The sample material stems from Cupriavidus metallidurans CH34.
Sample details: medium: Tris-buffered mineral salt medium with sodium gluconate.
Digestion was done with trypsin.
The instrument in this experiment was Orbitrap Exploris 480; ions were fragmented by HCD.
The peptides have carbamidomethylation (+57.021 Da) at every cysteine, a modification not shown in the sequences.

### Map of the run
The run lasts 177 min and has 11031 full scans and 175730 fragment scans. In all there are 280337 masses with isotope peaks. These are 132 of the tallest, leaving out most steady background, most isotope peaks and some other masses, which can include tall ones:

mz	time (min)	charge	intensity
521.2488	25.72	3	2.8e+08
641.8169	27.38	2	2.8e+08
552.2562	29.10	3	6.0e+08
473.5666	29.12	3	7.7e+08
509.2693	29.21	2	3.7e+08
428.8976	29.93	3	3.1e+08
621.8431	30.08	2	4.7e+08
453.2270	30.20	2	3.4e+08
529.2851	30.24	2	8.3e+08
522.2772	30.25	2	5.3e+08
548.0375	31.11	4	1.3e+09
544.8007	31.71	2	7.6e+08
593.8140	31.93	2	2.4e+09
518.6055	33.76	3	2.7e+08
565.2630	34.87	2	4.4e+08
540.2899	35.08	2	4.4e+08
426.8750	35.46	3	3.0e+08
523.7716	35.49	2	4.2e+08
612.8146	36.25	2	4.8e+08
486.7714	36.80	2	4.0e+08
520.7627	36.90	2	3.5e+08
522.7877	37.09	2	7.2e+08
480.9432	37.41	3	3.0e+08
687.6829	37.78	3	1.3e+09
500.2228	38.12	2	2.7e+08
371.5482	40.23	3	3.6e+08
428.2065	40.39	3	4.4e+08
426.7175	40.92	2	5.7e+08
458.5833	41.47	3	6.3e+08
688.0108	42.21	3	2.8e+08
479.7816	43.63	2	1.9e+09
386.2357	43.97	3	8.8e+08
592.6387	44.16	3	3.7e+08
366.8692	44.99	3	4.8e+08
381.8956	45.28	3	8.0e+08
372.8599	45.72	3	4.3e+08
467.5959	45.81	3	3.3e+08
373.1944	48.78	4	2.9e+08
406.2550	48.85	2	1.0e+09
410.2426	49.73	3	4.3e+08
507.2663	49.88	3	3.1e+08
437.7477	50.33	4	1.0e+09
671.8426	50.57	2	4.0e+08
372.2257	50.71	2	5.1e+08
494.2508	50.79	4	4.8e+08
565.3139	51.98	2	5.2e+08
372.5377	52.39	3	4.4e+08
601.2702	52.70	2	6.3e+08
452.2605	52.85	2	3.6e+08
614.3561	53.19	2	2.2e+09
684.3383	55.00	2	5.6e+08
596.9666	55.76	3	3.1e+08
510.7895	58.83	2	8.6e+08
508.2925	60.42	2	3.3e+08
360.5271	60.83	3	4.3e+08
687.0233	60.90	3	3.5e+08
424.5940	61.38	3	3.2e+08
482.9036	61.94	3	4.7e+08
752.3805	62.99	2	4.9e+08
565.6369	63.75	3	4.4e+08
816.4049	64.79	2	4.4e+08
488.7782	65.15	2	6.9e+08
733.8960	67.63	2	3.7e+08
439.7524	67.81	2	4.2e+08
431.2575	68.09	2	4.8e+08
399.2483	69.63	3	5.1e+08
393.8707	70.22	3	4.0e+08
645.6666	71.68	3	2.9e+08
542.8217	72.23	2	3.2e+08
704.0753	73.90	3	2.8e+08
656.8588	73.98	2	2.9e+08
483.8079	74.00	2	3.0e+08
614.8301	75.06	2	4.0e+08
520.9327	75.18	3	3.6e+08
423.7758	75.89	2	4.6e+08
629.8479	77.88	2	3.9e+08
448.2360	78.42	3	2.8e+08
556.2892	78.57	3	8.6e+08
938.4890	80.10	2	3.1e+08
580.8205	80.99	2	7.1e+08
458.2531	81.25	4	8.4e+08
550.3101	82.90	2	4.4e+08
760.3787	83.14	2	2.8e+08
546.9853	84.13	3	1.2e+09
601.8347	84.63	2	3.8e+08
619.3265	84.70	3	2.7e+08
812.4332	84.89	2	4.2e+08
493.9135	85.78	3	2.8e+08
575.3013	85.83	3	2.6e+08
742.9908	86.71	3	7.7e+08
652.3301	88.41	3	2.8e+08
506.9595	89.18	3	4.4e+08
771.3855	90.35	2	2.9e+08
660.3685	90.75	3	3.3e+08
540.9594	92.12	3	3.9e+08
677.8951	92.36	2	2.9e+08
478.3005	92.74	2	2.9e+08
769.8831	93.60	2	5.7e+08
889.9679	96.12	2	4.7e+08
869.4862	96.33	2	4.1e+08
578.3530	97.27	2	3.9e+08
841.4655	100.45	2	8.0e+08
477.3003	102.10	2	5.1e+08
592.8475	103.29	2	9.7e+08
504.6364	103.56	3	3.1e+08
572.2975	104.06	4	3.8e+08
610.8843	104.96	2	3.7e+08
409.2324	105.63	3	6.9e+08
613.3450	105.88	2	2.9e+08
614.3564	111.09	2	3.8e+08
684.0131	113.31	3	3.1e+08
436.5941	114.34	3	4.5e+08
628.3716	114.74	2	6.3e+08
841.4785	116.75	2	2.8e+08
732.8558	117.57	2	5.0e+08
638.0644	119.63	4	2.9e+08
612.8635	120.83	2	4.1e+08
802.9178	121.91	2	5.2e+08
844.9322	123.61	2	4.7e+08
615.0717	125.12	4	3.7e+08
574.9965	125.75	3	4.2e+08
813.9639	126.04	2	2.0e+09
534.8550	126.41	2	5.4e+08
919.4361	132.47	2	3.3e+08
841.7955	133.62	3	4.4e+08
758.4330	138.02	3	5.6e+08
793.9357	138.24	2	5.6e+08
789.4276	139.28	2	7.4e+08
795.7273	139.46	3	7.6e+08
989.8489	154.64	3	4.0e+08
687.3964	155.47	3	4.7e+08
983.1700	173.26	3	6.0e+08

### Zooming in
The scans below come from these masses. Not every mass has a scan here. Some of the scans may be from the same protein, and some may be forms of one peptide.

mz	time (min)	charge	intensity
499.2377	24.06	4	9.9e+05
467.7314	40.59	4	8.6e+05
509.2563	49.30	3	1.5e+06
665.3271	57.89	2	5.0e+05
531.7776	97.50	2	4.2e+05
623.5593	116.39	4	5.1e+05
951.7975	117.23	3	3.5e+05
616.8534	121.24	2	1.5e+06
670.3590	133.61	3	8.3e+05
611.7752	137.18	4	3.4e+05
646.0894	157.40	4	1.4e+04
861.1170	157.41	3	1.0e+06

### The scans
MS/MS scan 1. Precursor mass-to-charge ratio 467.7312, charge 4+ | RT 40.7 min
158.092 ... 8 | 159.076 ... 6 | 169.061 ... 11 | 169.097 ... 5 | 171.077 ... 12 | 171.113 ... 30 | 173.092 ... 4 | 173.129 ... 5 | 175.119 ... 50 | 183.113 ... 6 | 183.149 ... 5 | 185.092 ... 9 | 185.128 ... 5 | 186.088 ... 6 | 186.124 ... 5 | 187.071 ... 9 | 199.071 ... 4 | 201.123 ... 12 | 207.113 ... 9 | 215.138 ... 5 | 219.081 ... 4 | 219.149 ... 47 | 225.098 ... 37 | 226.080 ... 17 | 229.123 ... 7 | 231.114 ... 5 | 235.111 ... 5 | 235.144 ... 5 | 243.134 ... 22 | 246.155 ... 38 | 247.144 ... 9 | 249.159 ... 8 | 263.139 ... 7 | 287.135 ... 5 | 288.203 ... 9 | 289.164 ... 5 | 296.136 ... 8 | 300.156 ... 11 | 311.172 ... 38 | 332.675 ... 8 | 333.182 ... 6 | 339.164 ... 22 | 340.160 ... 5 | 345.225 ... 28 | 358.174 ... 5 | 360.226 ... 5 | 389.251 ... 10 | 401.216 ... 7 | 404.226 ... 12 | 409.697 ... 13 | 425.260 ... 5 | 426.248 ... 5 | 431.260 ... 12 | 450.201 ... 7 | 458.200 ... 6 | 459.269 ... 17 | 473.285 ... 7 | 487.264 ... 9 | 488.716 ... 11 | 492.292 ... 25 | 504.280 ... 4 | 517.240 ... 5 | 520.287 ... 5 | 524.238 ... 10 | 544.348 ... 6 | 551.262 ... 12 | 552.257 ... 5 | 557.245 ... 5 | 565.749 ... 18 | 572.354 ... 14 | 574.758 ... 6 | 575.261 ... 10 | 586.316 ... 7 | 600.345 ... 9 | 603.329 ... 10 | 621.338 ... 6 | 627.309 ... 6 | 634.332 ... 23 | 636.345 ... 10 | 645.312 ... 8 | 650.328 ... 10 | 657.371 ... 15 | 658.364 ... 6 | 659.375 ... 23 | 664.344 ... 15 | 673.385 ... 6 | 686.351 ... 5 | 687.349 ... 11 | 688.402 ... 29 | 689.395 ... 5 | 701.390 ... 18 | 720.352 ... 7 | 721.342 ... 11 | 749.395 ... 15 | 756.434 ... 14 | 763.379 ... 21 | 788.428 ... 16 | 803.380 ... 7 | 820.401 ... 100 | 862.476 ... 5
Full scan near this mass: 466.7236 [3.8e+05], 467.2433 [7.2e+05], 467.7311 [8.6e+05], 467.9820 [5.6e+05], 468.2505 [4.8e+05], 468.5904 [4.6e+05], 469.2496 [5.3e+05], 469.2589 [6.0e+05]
Peptide matches:
1) SHAQQDATHATVEFVAR (confidence 99%)
Source protein: UPF0225 protein Rmet_0111 (Rmet_0111, Q1LS79)
Assigned peaks: 175.119 is y1, 246.155 is y2, 345.225 is y3, 492.292 is y4, 621.338 is y5, 311.172 is y5^2+, 401.216 is y11^3+, 225.098 is b2, 296.136 is b3, 552.257 is b5, 488.716 is b9^2+, 524.238 is b10^2+, 574.758 is b11^2+, 158.092 is y1-NH3, 603.329 is y5-H2O, 650.328 is y12-NH3^2+, 565.749 is b11-H2O^2+, 803.380 is b15-NH3^2+

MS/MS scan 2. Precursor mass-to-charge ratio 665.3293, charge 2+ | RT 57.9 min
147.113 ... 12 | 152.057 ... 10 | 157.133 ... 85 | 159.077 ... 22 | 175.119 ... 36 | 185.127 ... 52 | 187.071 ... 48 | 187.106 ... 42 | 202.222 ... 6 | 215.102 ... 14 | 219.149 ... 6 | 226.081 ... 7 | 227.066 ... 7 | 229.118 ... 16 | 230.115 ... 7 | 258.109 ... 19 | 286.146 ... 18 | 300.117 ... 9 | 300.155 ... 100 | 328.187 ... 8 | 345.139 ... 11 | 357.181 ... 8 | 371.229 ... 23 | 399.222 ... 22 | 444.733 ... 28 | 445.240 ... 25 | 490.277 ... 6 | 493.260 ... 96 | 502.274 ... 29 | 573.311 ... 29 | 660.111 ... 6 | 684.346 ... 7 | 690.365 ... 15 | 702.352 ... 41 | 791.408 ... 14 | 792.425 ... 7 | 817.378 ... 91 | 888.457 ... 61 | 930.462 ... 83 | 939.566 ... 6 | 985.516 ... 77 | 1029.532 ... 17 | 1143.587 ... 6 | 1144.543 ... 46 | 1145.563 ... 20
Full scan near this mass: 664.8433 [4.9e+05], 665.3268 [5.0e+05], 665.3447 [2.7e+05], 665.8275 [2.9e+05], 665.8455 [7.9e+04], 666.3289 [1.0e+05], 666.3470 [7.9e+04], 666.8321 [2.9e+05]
Peptide matches:
1) GEASPPTAEALMR (confidence 99%)
Source protein: UPF0225 protein Rmet_0111 (Rmet_0111, Q1LS79)
Assigned peaks: 175.119 is y1, 490.277 is y4, 690.365 is y6, 791.408 is y7, 888.457 is y8, 444.733 is y8^2+, 985.516 is y9, 493.260 is y9^2+, 1143.587 is y11, 187.071 is b2, 258.109 is b3, 345.139 is b4, 159.077 is a2, 230.115 is a3
Apparently also in the isolation window: AIDVIDEAGAAQR, charge 2, m/z 664.84; its peaks: 185.127 is b2, 300.155 is b3, 399.222 is b4, 502.274 is y5, 573.311 is y6, 702.352 is y7, 817.378 is y8, 930.462 is y9, 1029.532 is y10

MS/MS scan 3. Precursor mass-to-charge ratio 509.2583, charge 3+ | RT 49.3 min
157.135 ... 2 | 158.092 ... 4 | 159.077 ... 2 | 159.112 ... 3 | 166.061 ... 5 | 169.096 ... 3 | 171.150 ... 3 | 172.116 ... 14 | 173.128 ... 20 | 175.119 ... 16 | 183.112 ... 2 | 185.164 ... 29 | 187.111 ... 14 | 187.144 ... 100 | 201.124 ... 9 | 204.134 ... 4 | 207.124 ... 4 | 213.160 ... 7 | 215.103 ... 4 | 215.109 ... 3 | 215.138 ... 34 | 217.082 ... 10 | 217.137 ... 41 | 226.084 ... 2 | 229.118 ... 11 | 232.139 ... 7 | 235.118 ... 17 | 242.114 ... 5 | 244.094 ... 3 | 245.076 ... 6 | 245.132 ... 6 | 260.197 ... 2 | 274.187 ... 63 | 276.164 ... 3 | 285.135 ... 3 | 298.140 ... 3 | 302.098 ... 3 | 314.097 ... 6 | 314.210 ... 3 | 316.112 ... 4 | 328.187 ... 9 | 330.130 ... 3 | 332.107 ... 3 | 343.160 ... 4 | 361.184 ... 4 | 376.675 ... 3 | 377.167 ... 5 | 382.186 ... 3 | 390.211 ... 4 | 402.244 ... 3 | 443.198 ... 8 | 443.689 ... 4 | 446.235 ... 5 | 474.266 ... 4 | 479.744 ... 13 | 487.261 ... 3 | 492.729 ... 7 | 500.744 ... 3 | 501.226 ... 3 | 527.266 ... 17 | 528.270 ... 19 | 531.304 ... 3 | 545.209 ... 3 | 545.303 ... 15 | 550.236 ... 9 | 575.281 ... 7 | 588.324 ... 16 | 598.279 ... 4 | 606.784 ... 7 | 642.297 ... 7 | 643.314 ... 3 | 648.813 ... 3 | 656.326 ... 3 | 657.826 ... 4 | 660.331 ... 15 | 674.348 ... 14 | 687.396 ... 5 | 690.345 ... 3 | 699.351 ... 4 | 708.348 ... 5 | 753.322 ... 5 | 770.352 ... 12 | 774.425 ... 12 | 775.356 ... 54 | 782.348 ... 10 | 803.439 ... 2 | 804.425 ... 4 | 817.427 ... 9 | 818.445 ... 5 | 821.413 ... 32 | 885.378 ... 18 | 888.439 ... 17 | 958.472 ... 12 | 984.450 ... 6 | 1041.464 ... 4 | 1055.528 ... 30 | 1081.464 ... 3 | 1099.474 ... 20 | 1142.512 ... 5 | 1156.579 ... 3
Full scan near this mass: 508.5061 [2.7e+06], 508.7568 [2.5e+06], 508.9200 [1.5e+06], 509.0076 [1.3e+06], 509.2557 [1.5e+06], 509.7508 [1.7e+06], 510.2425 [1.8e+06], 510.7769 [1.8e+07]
Peptide matches:
1) TLVIDVDQDHNTR (confidence 99%)
Source protein: GTP cyclohydrolase I (folE, Q1LG68)
Assigned peaks: 175.119 is y1, 276.164 is y2, 390.211 is y3, 527.266 is y4, 642.297 is y5, 770.352 is y6, 885.378 is y7, 443.198 is y7^2+, 984.450 is y8, 492.729 is y8^2+, 1099.474 is y9, 550.236 is y9^2+, 606.784 is y10^2+, 656.326 is y11^2+, 215.138 is b2, 314.210 is b3, 158.092 is y1-NH3, 753.322 is y6-NH3, 376.675 is y6-H2O^2+, 377.167 is y6-NH3^2+, 1081.464 is y9-H2O, 598.279 is y10-NH3^2+, 187.144 is a2, 328.187 is VID internal, 330.130 is DVD internal, 343.160 is VDQ internal
Apparently also in the isolation window: MLDDALEGR, charge 2, m/z 510.24; its peaks: 232.139 is y2, 245.132 is b2, 361.184 is y3, 474.266 is y4, 545.303 is y5, 660.331 is y6, 775.356 is y7, 888.439 is y8

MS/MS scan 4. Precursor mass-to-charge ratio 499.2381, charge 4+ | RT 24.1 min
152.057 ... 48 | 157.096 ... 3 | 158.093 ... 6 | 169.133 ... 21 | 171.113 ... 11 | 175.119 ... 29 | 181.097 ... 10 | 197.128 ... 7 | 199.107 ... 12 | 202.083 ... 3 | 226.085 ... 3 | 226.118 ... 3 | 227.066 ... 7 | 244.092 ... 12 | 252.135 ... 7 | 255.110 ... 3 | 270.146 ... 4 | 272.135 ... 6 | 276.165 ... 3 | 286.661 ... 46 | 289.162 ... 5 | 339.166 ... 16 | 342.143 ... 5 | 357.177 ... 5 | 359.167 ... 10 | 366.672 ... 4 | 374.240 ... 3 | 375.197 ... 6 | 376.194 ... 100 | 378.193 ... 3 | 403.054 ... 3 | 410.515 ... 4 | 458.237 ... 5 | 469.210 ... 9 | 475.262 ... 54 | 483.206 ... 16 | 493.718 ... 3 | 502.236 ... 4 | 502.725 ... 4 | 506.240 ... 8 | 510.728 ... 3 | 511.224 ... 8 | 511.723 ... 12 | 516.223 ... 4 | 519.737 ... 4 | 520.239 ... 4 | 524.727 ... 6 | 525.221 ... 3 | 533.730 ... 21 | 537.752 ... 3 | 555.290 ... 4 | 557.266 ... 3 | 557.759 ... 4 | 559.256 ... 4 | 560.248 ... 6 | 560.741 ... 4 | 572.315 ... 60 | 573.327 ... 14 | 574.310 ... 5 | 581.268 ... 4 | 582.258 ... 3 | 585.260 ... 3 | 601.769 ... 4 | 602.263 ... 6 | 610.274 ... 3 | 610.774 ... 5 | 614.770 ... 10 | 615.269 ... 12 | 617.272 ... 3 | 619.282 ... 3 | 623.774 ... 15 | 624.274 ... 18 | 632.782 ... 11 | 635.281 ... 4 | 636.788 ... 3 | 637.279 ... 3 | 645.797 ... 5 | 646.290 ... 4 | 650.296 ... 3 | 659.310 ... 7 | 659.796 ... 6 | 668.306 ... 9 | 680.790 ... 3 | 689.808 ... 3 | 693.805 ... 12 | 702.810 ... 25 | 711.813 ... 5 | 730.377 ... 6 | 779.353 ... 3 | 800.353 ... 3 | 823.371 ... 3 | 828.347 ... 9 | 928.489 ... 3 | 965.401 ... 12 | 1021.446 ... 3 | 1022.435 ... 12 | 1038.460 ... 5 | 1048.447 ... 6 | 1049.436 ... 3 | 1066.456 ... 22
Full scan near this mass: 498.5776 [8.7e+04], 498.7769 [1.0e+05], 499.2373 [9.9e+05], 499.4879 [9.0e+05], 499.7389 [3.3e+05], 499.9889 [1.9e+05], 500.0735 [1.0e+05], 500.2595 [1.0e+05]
Peptide matches:
1) DQSDRPEHTPTASPVSNR (confidence 99%)
Source protein: GTP cyclohydrolase I (folE, Q1LG68)
Assigned peaks: 175.119 is y1, 289.162 is y2, 376.194 is y3, 475.262 is y4, 572.315 is y5, 286.661 is y5^2+, 730.377 is y7, 928.489 is y9, 244.092 is b2, 828.347 is b7, 965.401 is b8, 483.206 is b8^2+, 1066.456 is b9, 533.730 is b9^2+, 582.258 is b10^2+, 632.782 is b11^2+, 668.306 is b12^2+, 711.813 is b13^2+, 158.093 is y1-NH3, 272.135 is y2-NH3, 359.167 is y3-NH3, 458.237 is y4-NH3, 555.290 is y5-NH3, 226.085 is b2-H2O, 227.066 is b2-NH3, 1048.447 is b9-H2O, 1049.436 is b9-NH3, 524.727 is b9-H2O^2+, 525.221 is b9-NH3^2+, 623.774 is b11-H2O^2+, 624.274 is b11-NH3^2+, 702.810 is b13-H2O^2+, 800.353 is a7, 1038.460 is a9, 169.133 is PV-CO internal, 171.113 is TP-CO internal, 181.097 is TP-H2O internal, 197.128 is PV internal, 199.107 is TP internal, 202.083 is SN internal, 252.135 is PTA-H2O internal, 270.146 is PTA internal, 357.177 is PTAS internal

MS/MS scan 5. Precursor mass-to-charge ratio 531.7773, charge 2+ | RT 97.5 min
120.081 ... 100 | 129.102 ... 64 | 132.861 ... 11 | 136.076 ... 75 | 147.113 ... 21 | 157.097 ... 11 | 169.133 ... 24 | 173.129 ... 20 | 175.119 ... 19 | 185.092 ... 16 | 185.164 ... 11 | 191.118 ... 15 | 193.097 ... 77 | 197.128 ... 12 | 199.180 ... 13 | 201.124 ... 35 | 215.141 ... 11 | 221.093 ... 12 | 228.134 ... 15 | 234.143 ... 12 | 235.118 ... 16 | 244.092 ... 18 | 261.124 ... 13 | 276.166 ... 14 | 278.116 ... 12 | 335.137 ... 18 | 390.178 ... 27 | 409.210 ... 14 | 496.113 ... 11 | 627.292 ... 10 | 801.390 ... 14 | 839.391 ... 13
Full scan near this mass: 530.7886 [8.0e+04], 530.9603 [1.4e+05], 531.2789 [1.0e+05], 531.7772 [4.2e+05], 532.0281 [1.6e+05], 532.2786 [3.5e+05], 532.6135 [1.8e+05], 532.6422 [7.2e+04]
Peptide matches: not identified

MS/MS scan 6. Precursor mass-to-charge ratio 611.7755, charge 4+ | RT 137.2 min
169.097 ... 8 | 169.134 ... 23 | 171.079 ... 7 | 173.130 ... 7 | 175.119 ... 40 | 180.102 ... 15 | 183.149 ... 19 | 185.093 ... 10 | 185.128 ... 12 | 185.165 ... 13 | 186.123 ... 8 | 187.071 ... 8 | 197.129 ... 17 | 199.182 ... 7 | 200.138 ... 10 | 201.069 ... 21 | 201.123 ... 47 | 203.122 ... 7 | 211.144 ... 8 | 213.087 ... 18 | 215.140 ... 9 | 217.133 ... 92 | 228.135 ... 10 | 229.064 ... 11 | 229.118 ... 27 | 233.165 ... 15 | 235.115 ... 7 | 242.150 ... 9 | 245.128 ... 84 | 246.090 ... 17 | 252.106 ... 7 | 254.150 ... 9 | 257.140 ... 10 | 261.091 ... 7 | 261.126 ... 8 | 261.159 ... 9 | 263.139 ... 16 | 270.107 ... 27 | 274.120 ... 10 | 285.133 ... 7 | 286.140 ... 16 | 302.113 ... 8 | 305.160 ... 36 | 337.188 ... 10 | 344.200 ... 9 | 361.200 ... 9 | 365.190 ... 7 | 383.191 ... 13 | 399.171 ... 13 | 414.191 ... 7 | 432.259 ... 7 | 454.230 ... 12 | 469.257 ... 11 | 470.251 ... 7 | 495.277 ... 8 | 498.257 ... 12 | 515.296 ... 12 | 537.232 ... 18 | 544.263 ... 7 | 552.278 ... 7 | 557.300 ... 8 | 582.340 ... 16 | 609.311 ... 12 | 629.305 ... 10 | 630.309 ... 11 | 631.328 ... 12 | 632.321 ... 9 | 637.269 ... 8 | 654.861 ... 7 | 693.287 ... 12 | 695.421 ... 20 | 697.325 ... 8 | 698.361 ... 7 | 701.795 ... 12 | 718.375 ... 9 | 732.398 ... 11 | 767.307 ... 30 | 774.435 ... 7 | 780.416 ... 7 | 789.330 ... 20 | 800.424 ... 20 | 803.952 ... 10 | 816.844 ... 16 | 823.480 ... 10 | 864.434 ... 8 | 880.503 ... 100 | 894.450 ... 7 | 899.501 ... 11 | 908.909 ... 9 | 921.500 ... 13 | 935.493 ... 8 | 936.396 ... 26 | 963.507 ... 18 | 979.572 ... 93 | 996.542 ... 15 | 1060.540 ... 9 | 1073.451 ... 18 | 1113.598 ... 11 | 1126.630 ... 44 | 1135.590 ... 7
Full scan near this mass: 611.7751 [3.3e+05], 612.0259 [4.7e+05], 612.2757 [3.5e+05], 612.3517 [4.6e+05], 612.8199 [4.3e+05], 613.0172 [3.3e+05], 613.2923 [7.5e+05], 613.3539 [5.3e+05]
Peptide matches:
1) MNPDGLAIVMEAEHFCMHWR (confidence 99%)
Source protein: GTP cyclohydrolase I (folE, Q1LG68)
Assigned peaks: 175.119 is y1, 361.200 is y2, 498.257 is y3, 629.305 is y4, 789.330 is y5, 936.396 is y6, 1073.451 is y7, 537.232 is y7^2+, 637.269 is y9^2+, 701.795 is y10^2+, 767.307 is y11^2+, 816.844 is y12^2+, 908.909 is y14^2+, 246.090 is b2, 693.287 is y10-NH3^2+, 229.064 is b2-NH3, 894.450 is b9-NH3

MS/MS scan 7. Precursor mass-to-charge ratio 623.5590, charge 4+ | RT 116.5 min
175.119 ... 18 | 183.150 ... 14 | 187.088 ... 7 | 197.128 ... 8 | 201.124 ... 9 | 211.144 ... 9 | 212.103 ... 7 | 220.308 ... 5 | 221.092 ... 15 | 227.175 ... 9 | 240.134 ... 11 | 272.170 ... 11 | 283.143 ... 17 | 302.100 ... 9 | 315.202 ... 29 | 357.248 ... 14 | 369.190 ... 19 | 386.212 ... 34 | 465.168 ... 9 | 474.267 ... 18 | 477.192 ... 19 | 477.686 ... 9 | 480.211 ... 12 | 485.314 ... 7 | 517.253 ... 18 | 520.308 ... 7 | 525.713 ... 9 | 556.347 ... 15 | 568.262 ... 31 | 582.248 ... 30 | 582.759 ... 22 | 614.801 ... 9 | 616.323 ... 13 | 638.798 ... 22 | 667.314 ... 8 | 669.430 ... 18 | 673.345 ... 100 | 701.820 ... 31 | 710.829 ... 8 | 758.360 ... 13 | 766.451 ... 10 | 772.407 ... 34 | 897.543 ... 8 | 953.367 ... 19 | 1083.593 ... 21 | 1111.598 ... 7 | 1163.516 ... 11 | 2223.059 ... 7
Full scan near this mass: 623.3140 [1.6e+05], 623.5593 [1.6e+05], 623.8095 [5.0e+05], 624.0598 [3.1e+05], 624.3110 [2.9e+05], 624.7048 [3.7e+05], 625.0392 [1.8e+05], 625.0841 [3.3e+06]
Peptide matches:
1) SACSHHLCPIIGSLWVGVMPNR (confidence 99%)
Source protein: GTP cyclohydrolase I (folE, Q1LG68)
Assigned peaks: 175.119 is y1, 386.212 is y3, 517.253 is y4, 616.323 is y5, 673.345 is y6, 772.407 is y7, 953.367 is b8, 477.192 is b8^2+, 525.713 is b9^2+, 1163.516 is b10, 582.248 is b10^2+, 638.798 is b11^2+, 667.314 is b12^2+, 710.829 is b13^2+, 369.190 is y3-NH3, 701.820 is b13-H2O^2+, 758.360 is b14-H2O^2+, 183.150 is PI-CO internal, 201.124 is SL internal, 211.144 is PI internal, 212.103 is PN internal, 227.175 is II internal

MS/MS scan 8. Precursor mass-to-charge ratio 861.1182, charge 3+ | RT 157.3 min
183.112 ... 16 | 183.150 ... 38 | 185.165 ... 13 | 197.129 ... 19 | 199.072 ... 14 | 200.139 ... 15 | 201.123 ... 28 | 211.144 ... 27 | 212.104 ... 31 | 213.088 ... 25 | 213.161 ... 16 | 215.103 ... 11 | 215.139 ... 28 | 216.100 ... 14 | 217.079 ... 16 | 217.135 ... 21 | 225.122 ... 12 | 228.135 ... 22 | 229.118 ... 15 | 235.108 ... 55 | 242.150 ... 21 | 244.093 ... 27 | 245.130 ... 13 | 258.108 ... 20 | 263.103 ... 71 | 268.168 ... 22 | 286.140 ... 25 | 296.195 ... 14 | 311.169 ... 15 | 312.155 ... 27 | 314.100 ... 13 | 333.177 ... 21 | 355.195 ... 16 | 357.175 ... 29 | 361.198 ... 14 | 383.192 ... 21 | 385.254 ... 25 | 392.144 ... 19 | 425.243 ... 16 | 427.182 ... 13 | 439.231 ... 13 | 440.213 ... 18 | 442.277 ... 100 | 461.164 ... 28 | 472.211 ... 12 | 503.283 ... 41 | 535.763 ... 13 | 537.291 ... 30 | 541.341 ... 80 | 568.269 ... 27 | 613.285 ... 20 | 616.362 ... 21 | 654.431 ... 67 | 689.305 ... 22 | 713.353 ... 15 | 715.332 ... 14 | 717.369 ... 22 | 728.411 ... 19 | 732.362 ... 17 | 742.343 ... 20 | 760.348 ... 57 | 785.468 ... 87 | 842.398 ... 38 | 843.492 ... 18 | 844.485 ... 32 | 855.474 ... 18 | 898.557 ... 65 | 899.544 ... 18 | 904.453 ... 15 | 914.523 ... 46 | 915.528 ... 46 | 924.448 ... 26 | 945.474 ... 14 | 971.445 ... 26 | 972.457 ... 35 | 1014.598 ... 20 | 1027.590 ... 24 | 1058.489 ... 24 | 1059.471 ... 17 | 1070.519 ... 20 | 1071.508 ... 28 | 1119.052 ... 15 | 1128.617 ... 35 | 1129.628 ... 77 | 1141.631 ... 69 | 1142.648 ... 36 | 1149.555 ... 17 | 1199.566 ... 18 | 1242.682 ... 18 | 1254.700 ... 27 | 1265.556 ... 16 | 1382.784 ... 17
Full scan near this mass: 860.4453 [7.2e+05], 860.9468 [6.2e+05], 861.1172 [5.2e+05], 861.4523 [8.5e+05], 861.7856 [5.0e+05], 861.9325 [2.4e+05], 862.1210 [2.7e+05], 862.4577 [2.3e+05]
Peptide matches:
1) APDVTEFPNVEQLNELMIVGPIR (confidence 99%)
Source protein: GTP cyclohydrolase I (folE, Q1LG68)
Assigned peaks: 385.254 is y3, 442.277 is y4, 541.341 is y5, 654.431 is y6, 785.468 is y7, 898.557 is y8, 1027.590 is y9, 1141.631 is y10, 1254.700 is y11, 1382.784 is y12, 383.192 is b4, 613.285 is b6, 760.348 is b7, 971.445 is b9, 1070.519 is b10, 1199.566 is b11, 425.243 is y4-NH3, 742.343 is b7-H2O, 355.195 is a4, 268.168 is GPI internal, 311.169 is PNV internal, 312.155 is PDV internal, 357.175 is VEQ internal, 440.213 is PNVE internal, 568.269 is PNVEQ internal

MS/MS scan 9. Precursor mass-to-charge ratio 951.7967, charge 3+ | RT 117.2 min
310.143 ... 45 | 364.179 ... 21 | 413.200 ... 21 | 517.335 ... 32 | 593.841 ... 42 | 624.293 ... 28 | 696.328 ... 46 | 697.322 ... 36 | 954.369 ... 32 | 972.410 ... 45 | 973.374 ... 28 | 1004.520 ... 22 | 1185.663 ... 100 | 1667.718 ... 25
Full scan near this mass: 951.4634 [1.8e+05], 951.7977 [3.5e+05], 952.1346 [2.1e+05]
Peptide matches:
1) QTWHASTCPPDLSADPGTNWLGLTVK as its M+1 isotope (confidence 60%)
Source protein: UPF0225 protein Rmet_0111 (Rmet_0111, Q1LS79), if the peptide is right
Assigned peaks: 517.335 is y5, 1185.663 is y11, 624.293 is b5, 972.410 is b8, 1667.718 is b15, 310.143 is PPD internal

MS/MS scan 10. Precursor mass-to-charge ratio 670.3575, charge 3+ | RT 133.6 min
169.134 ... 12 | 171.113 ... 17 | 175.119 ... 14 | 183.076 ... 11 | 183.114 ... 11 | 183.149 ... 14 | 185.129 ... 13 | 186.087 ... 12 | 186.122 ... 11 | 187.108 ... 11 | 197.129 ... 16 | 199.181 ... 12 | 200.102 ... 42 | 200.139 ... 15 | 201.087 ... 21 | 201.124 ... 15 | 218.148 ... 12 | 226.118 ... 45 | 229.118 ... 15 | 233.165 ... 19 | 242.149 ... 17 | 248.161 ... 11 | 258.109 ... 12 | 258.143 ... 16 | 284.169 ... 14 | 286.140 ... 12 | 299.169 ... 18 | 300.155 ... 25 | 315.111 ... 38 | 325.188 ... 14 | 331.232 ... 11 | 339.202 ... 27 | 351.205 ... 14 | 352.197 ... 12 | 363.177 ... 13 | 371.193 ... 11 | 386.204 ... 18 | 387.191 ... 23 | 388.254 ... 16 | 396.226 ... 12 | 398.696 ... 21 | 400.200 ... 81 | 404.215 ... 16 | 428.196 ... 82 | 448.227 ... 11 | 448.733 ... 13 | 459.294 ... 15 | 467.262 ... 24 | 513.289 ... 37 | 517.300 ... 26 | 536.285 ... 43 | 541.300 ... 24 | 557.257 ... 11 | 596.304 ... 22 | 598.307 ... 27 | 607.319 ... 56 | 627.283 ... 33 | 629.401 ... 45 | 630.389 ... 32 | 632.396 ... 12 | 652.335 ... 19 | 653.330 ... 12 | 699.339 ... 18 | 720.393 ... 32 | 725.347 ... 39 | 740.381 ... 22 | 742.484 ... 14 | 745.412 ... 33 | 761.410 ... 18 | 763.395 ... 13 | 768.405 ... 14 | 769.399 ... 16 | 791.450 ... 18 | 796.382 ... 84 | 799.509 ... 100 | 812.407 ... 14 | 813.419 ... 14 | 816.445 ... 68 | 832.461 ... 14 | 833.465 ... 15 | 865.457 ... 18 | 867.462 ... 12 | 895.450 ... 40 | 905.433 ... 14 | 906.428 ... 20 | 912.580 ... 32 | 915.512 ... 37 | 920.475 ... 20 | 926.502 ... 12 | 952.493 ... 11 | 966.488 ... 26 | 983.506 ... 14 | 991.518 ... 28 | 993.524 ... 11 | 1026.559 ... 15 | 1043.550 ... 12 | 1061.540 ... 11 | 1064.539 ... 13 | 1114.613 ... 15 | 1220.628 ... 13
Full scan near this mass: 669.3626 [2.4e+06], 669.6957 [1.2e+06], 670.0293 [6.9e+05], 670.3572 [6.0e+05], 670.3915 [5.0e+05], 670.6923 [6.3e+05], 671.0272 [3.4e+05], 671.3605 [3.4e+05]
Peptide matches:
1) PQIQEEAVAQVADLLQEK (confidence 99%)
Source protein: GTP cyclohydrolase I (folE, Q1LG68)
Assigned peaks: 404.215 is y3, 517.300 is y4, 630.389 is y5, 745.412 is y6, 816.445 is y7, 915.512 is y8, 1114.613 is y10, 226.118 is b2, 339.202 is b3, 467.262 is b4, 596.304 is b5, 725.347 is b6, 796.382 is b7, 895.450 is b8, 966.488 is b9, 258.143 is y2-H2O, 386.204 is y3-H2O, 387.191 is y3-NH3, 1026.559 is y9-NH3, 513.289 is y9-H2O^2+, 763.395 is y14-NH3^2+, 867.462 is a8, 242.149 is AVA internal, 286.140 is VAD internal, 299.169 is VAQ internal, 300.155 is EAV internal, 371.193 is IQE internal

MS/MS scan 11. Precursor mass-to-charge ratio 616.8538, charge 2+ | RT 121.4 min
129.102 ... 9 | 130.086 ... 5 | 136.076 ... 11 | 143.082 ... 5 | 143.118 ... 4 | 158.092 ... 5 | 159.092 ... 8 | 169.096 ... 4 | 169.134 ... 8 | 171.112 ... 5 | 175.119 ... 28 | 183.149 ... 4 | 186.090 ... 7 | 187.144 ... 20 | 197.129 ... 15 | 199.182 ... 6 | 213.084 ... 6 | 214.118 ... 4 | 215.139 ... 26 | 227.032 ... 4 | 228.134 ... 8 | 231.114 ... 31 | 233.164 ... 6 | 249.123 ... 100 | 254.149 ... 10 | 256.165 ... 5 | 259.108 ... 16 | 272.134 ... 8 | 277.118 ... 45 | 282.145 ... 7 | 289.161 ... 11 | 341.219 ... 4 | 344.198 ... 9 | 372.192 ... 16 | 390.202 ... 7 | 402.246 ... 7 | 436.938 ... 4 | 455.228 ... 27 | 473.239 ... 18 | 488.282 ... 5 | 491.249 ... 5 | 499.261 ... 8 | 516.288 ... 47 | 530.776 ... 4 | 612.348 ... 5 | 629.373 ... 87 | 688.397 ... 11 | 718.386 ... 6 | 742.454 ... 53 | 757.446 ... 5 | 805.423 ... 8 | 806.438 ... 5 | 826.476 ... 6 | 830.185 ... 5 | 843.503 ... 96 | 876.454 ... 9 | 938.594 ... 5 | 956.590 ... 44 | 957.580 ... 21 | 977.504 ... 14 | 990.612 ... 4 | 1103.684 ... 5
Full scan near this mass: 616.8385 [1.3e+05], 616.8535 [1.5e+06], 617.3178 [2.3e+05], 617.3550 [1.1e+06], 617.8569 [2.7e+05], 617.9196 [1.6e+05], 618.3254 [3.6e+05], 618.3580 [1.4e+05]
Peptide matches:
1) EFLTLLNLNR (confidence 99%)
Source protein: GTP cyclohydrolase I (folE, Q1LG68)
Assigned peaks: 175.119 is y1, 289.161 is y2, 402.246 is y3, 516.288 is y4, 629.373 is y5, 742.454 is y6, 843.503 is y7, 956.590 is y8, 277.118 is b2, 390.202 is b3, 491.249 is b4, 158.092 is y1-NH3, 272.134 is y2-NH3, 499.261 is y4-NH3, 612.348 is y5-NH3, 826.476 is y7-NH3, 259.108 is b2-H2O, 372.192 is b3-H2O, 473.239 is b4-H2O, 249.123 is a2, 187.144 is LT-CO internal, 197.129 is LT-H2O internal, 215.139 is LT internal, 228.134 is LN internal, 341.219 is LLN internal

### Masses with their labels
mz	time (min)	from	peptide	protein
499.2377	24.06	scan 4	DQSDRPEHTPTASPVSNR	folE
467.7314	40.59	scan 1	SHAQQDATHATVEFVAR	Rmet_0111
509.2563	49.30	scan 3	TLVIDVDQDHNTR	folE
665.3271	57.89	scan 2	GEASPPTAEALMR	Rmet_0111
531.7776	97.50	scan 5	unlabelled	-
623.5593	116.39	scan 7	SACSHHLCPIIGSLWVGVMPNR	folE
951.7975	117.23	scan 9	QTWHASTCPPDLSADPGTNWLGLTVK as its M+1 isotope (uncertain)	Rmet_0111, if the peptide is right
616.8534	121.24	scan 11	EFLTLLNLNR	folE
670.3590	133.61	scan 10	PQIQEEAVAQVADLLQEK	folE
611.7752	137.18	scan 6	MNPDGLAIVMEAEHFCMHWR	folE
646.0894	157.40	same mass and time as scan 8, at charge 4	APDVTEFPNVEQLNELMIVGPIR	folE
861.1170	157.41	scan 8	APDVTEFPNVEQLNELMIVGPIR	folE

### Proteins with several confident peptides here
- Scans 1 and 2: 2 peptides of UPF0225 protein Rmet_0111 (Rmet_0111, Q1LS79). These scans cover residues 31-43 and 85-101 of its 141 residues. Scan 9 may belong here too.
- Scans 3, 4, 6, 7, 8, 10 and 11: 7 peptides of GTP cyclohydrolase I (folE, Q1LG68). These scans cover residues 5-22, 66-78, 100-122, 125-146, 167-204 and 231-240 of its 241 residues.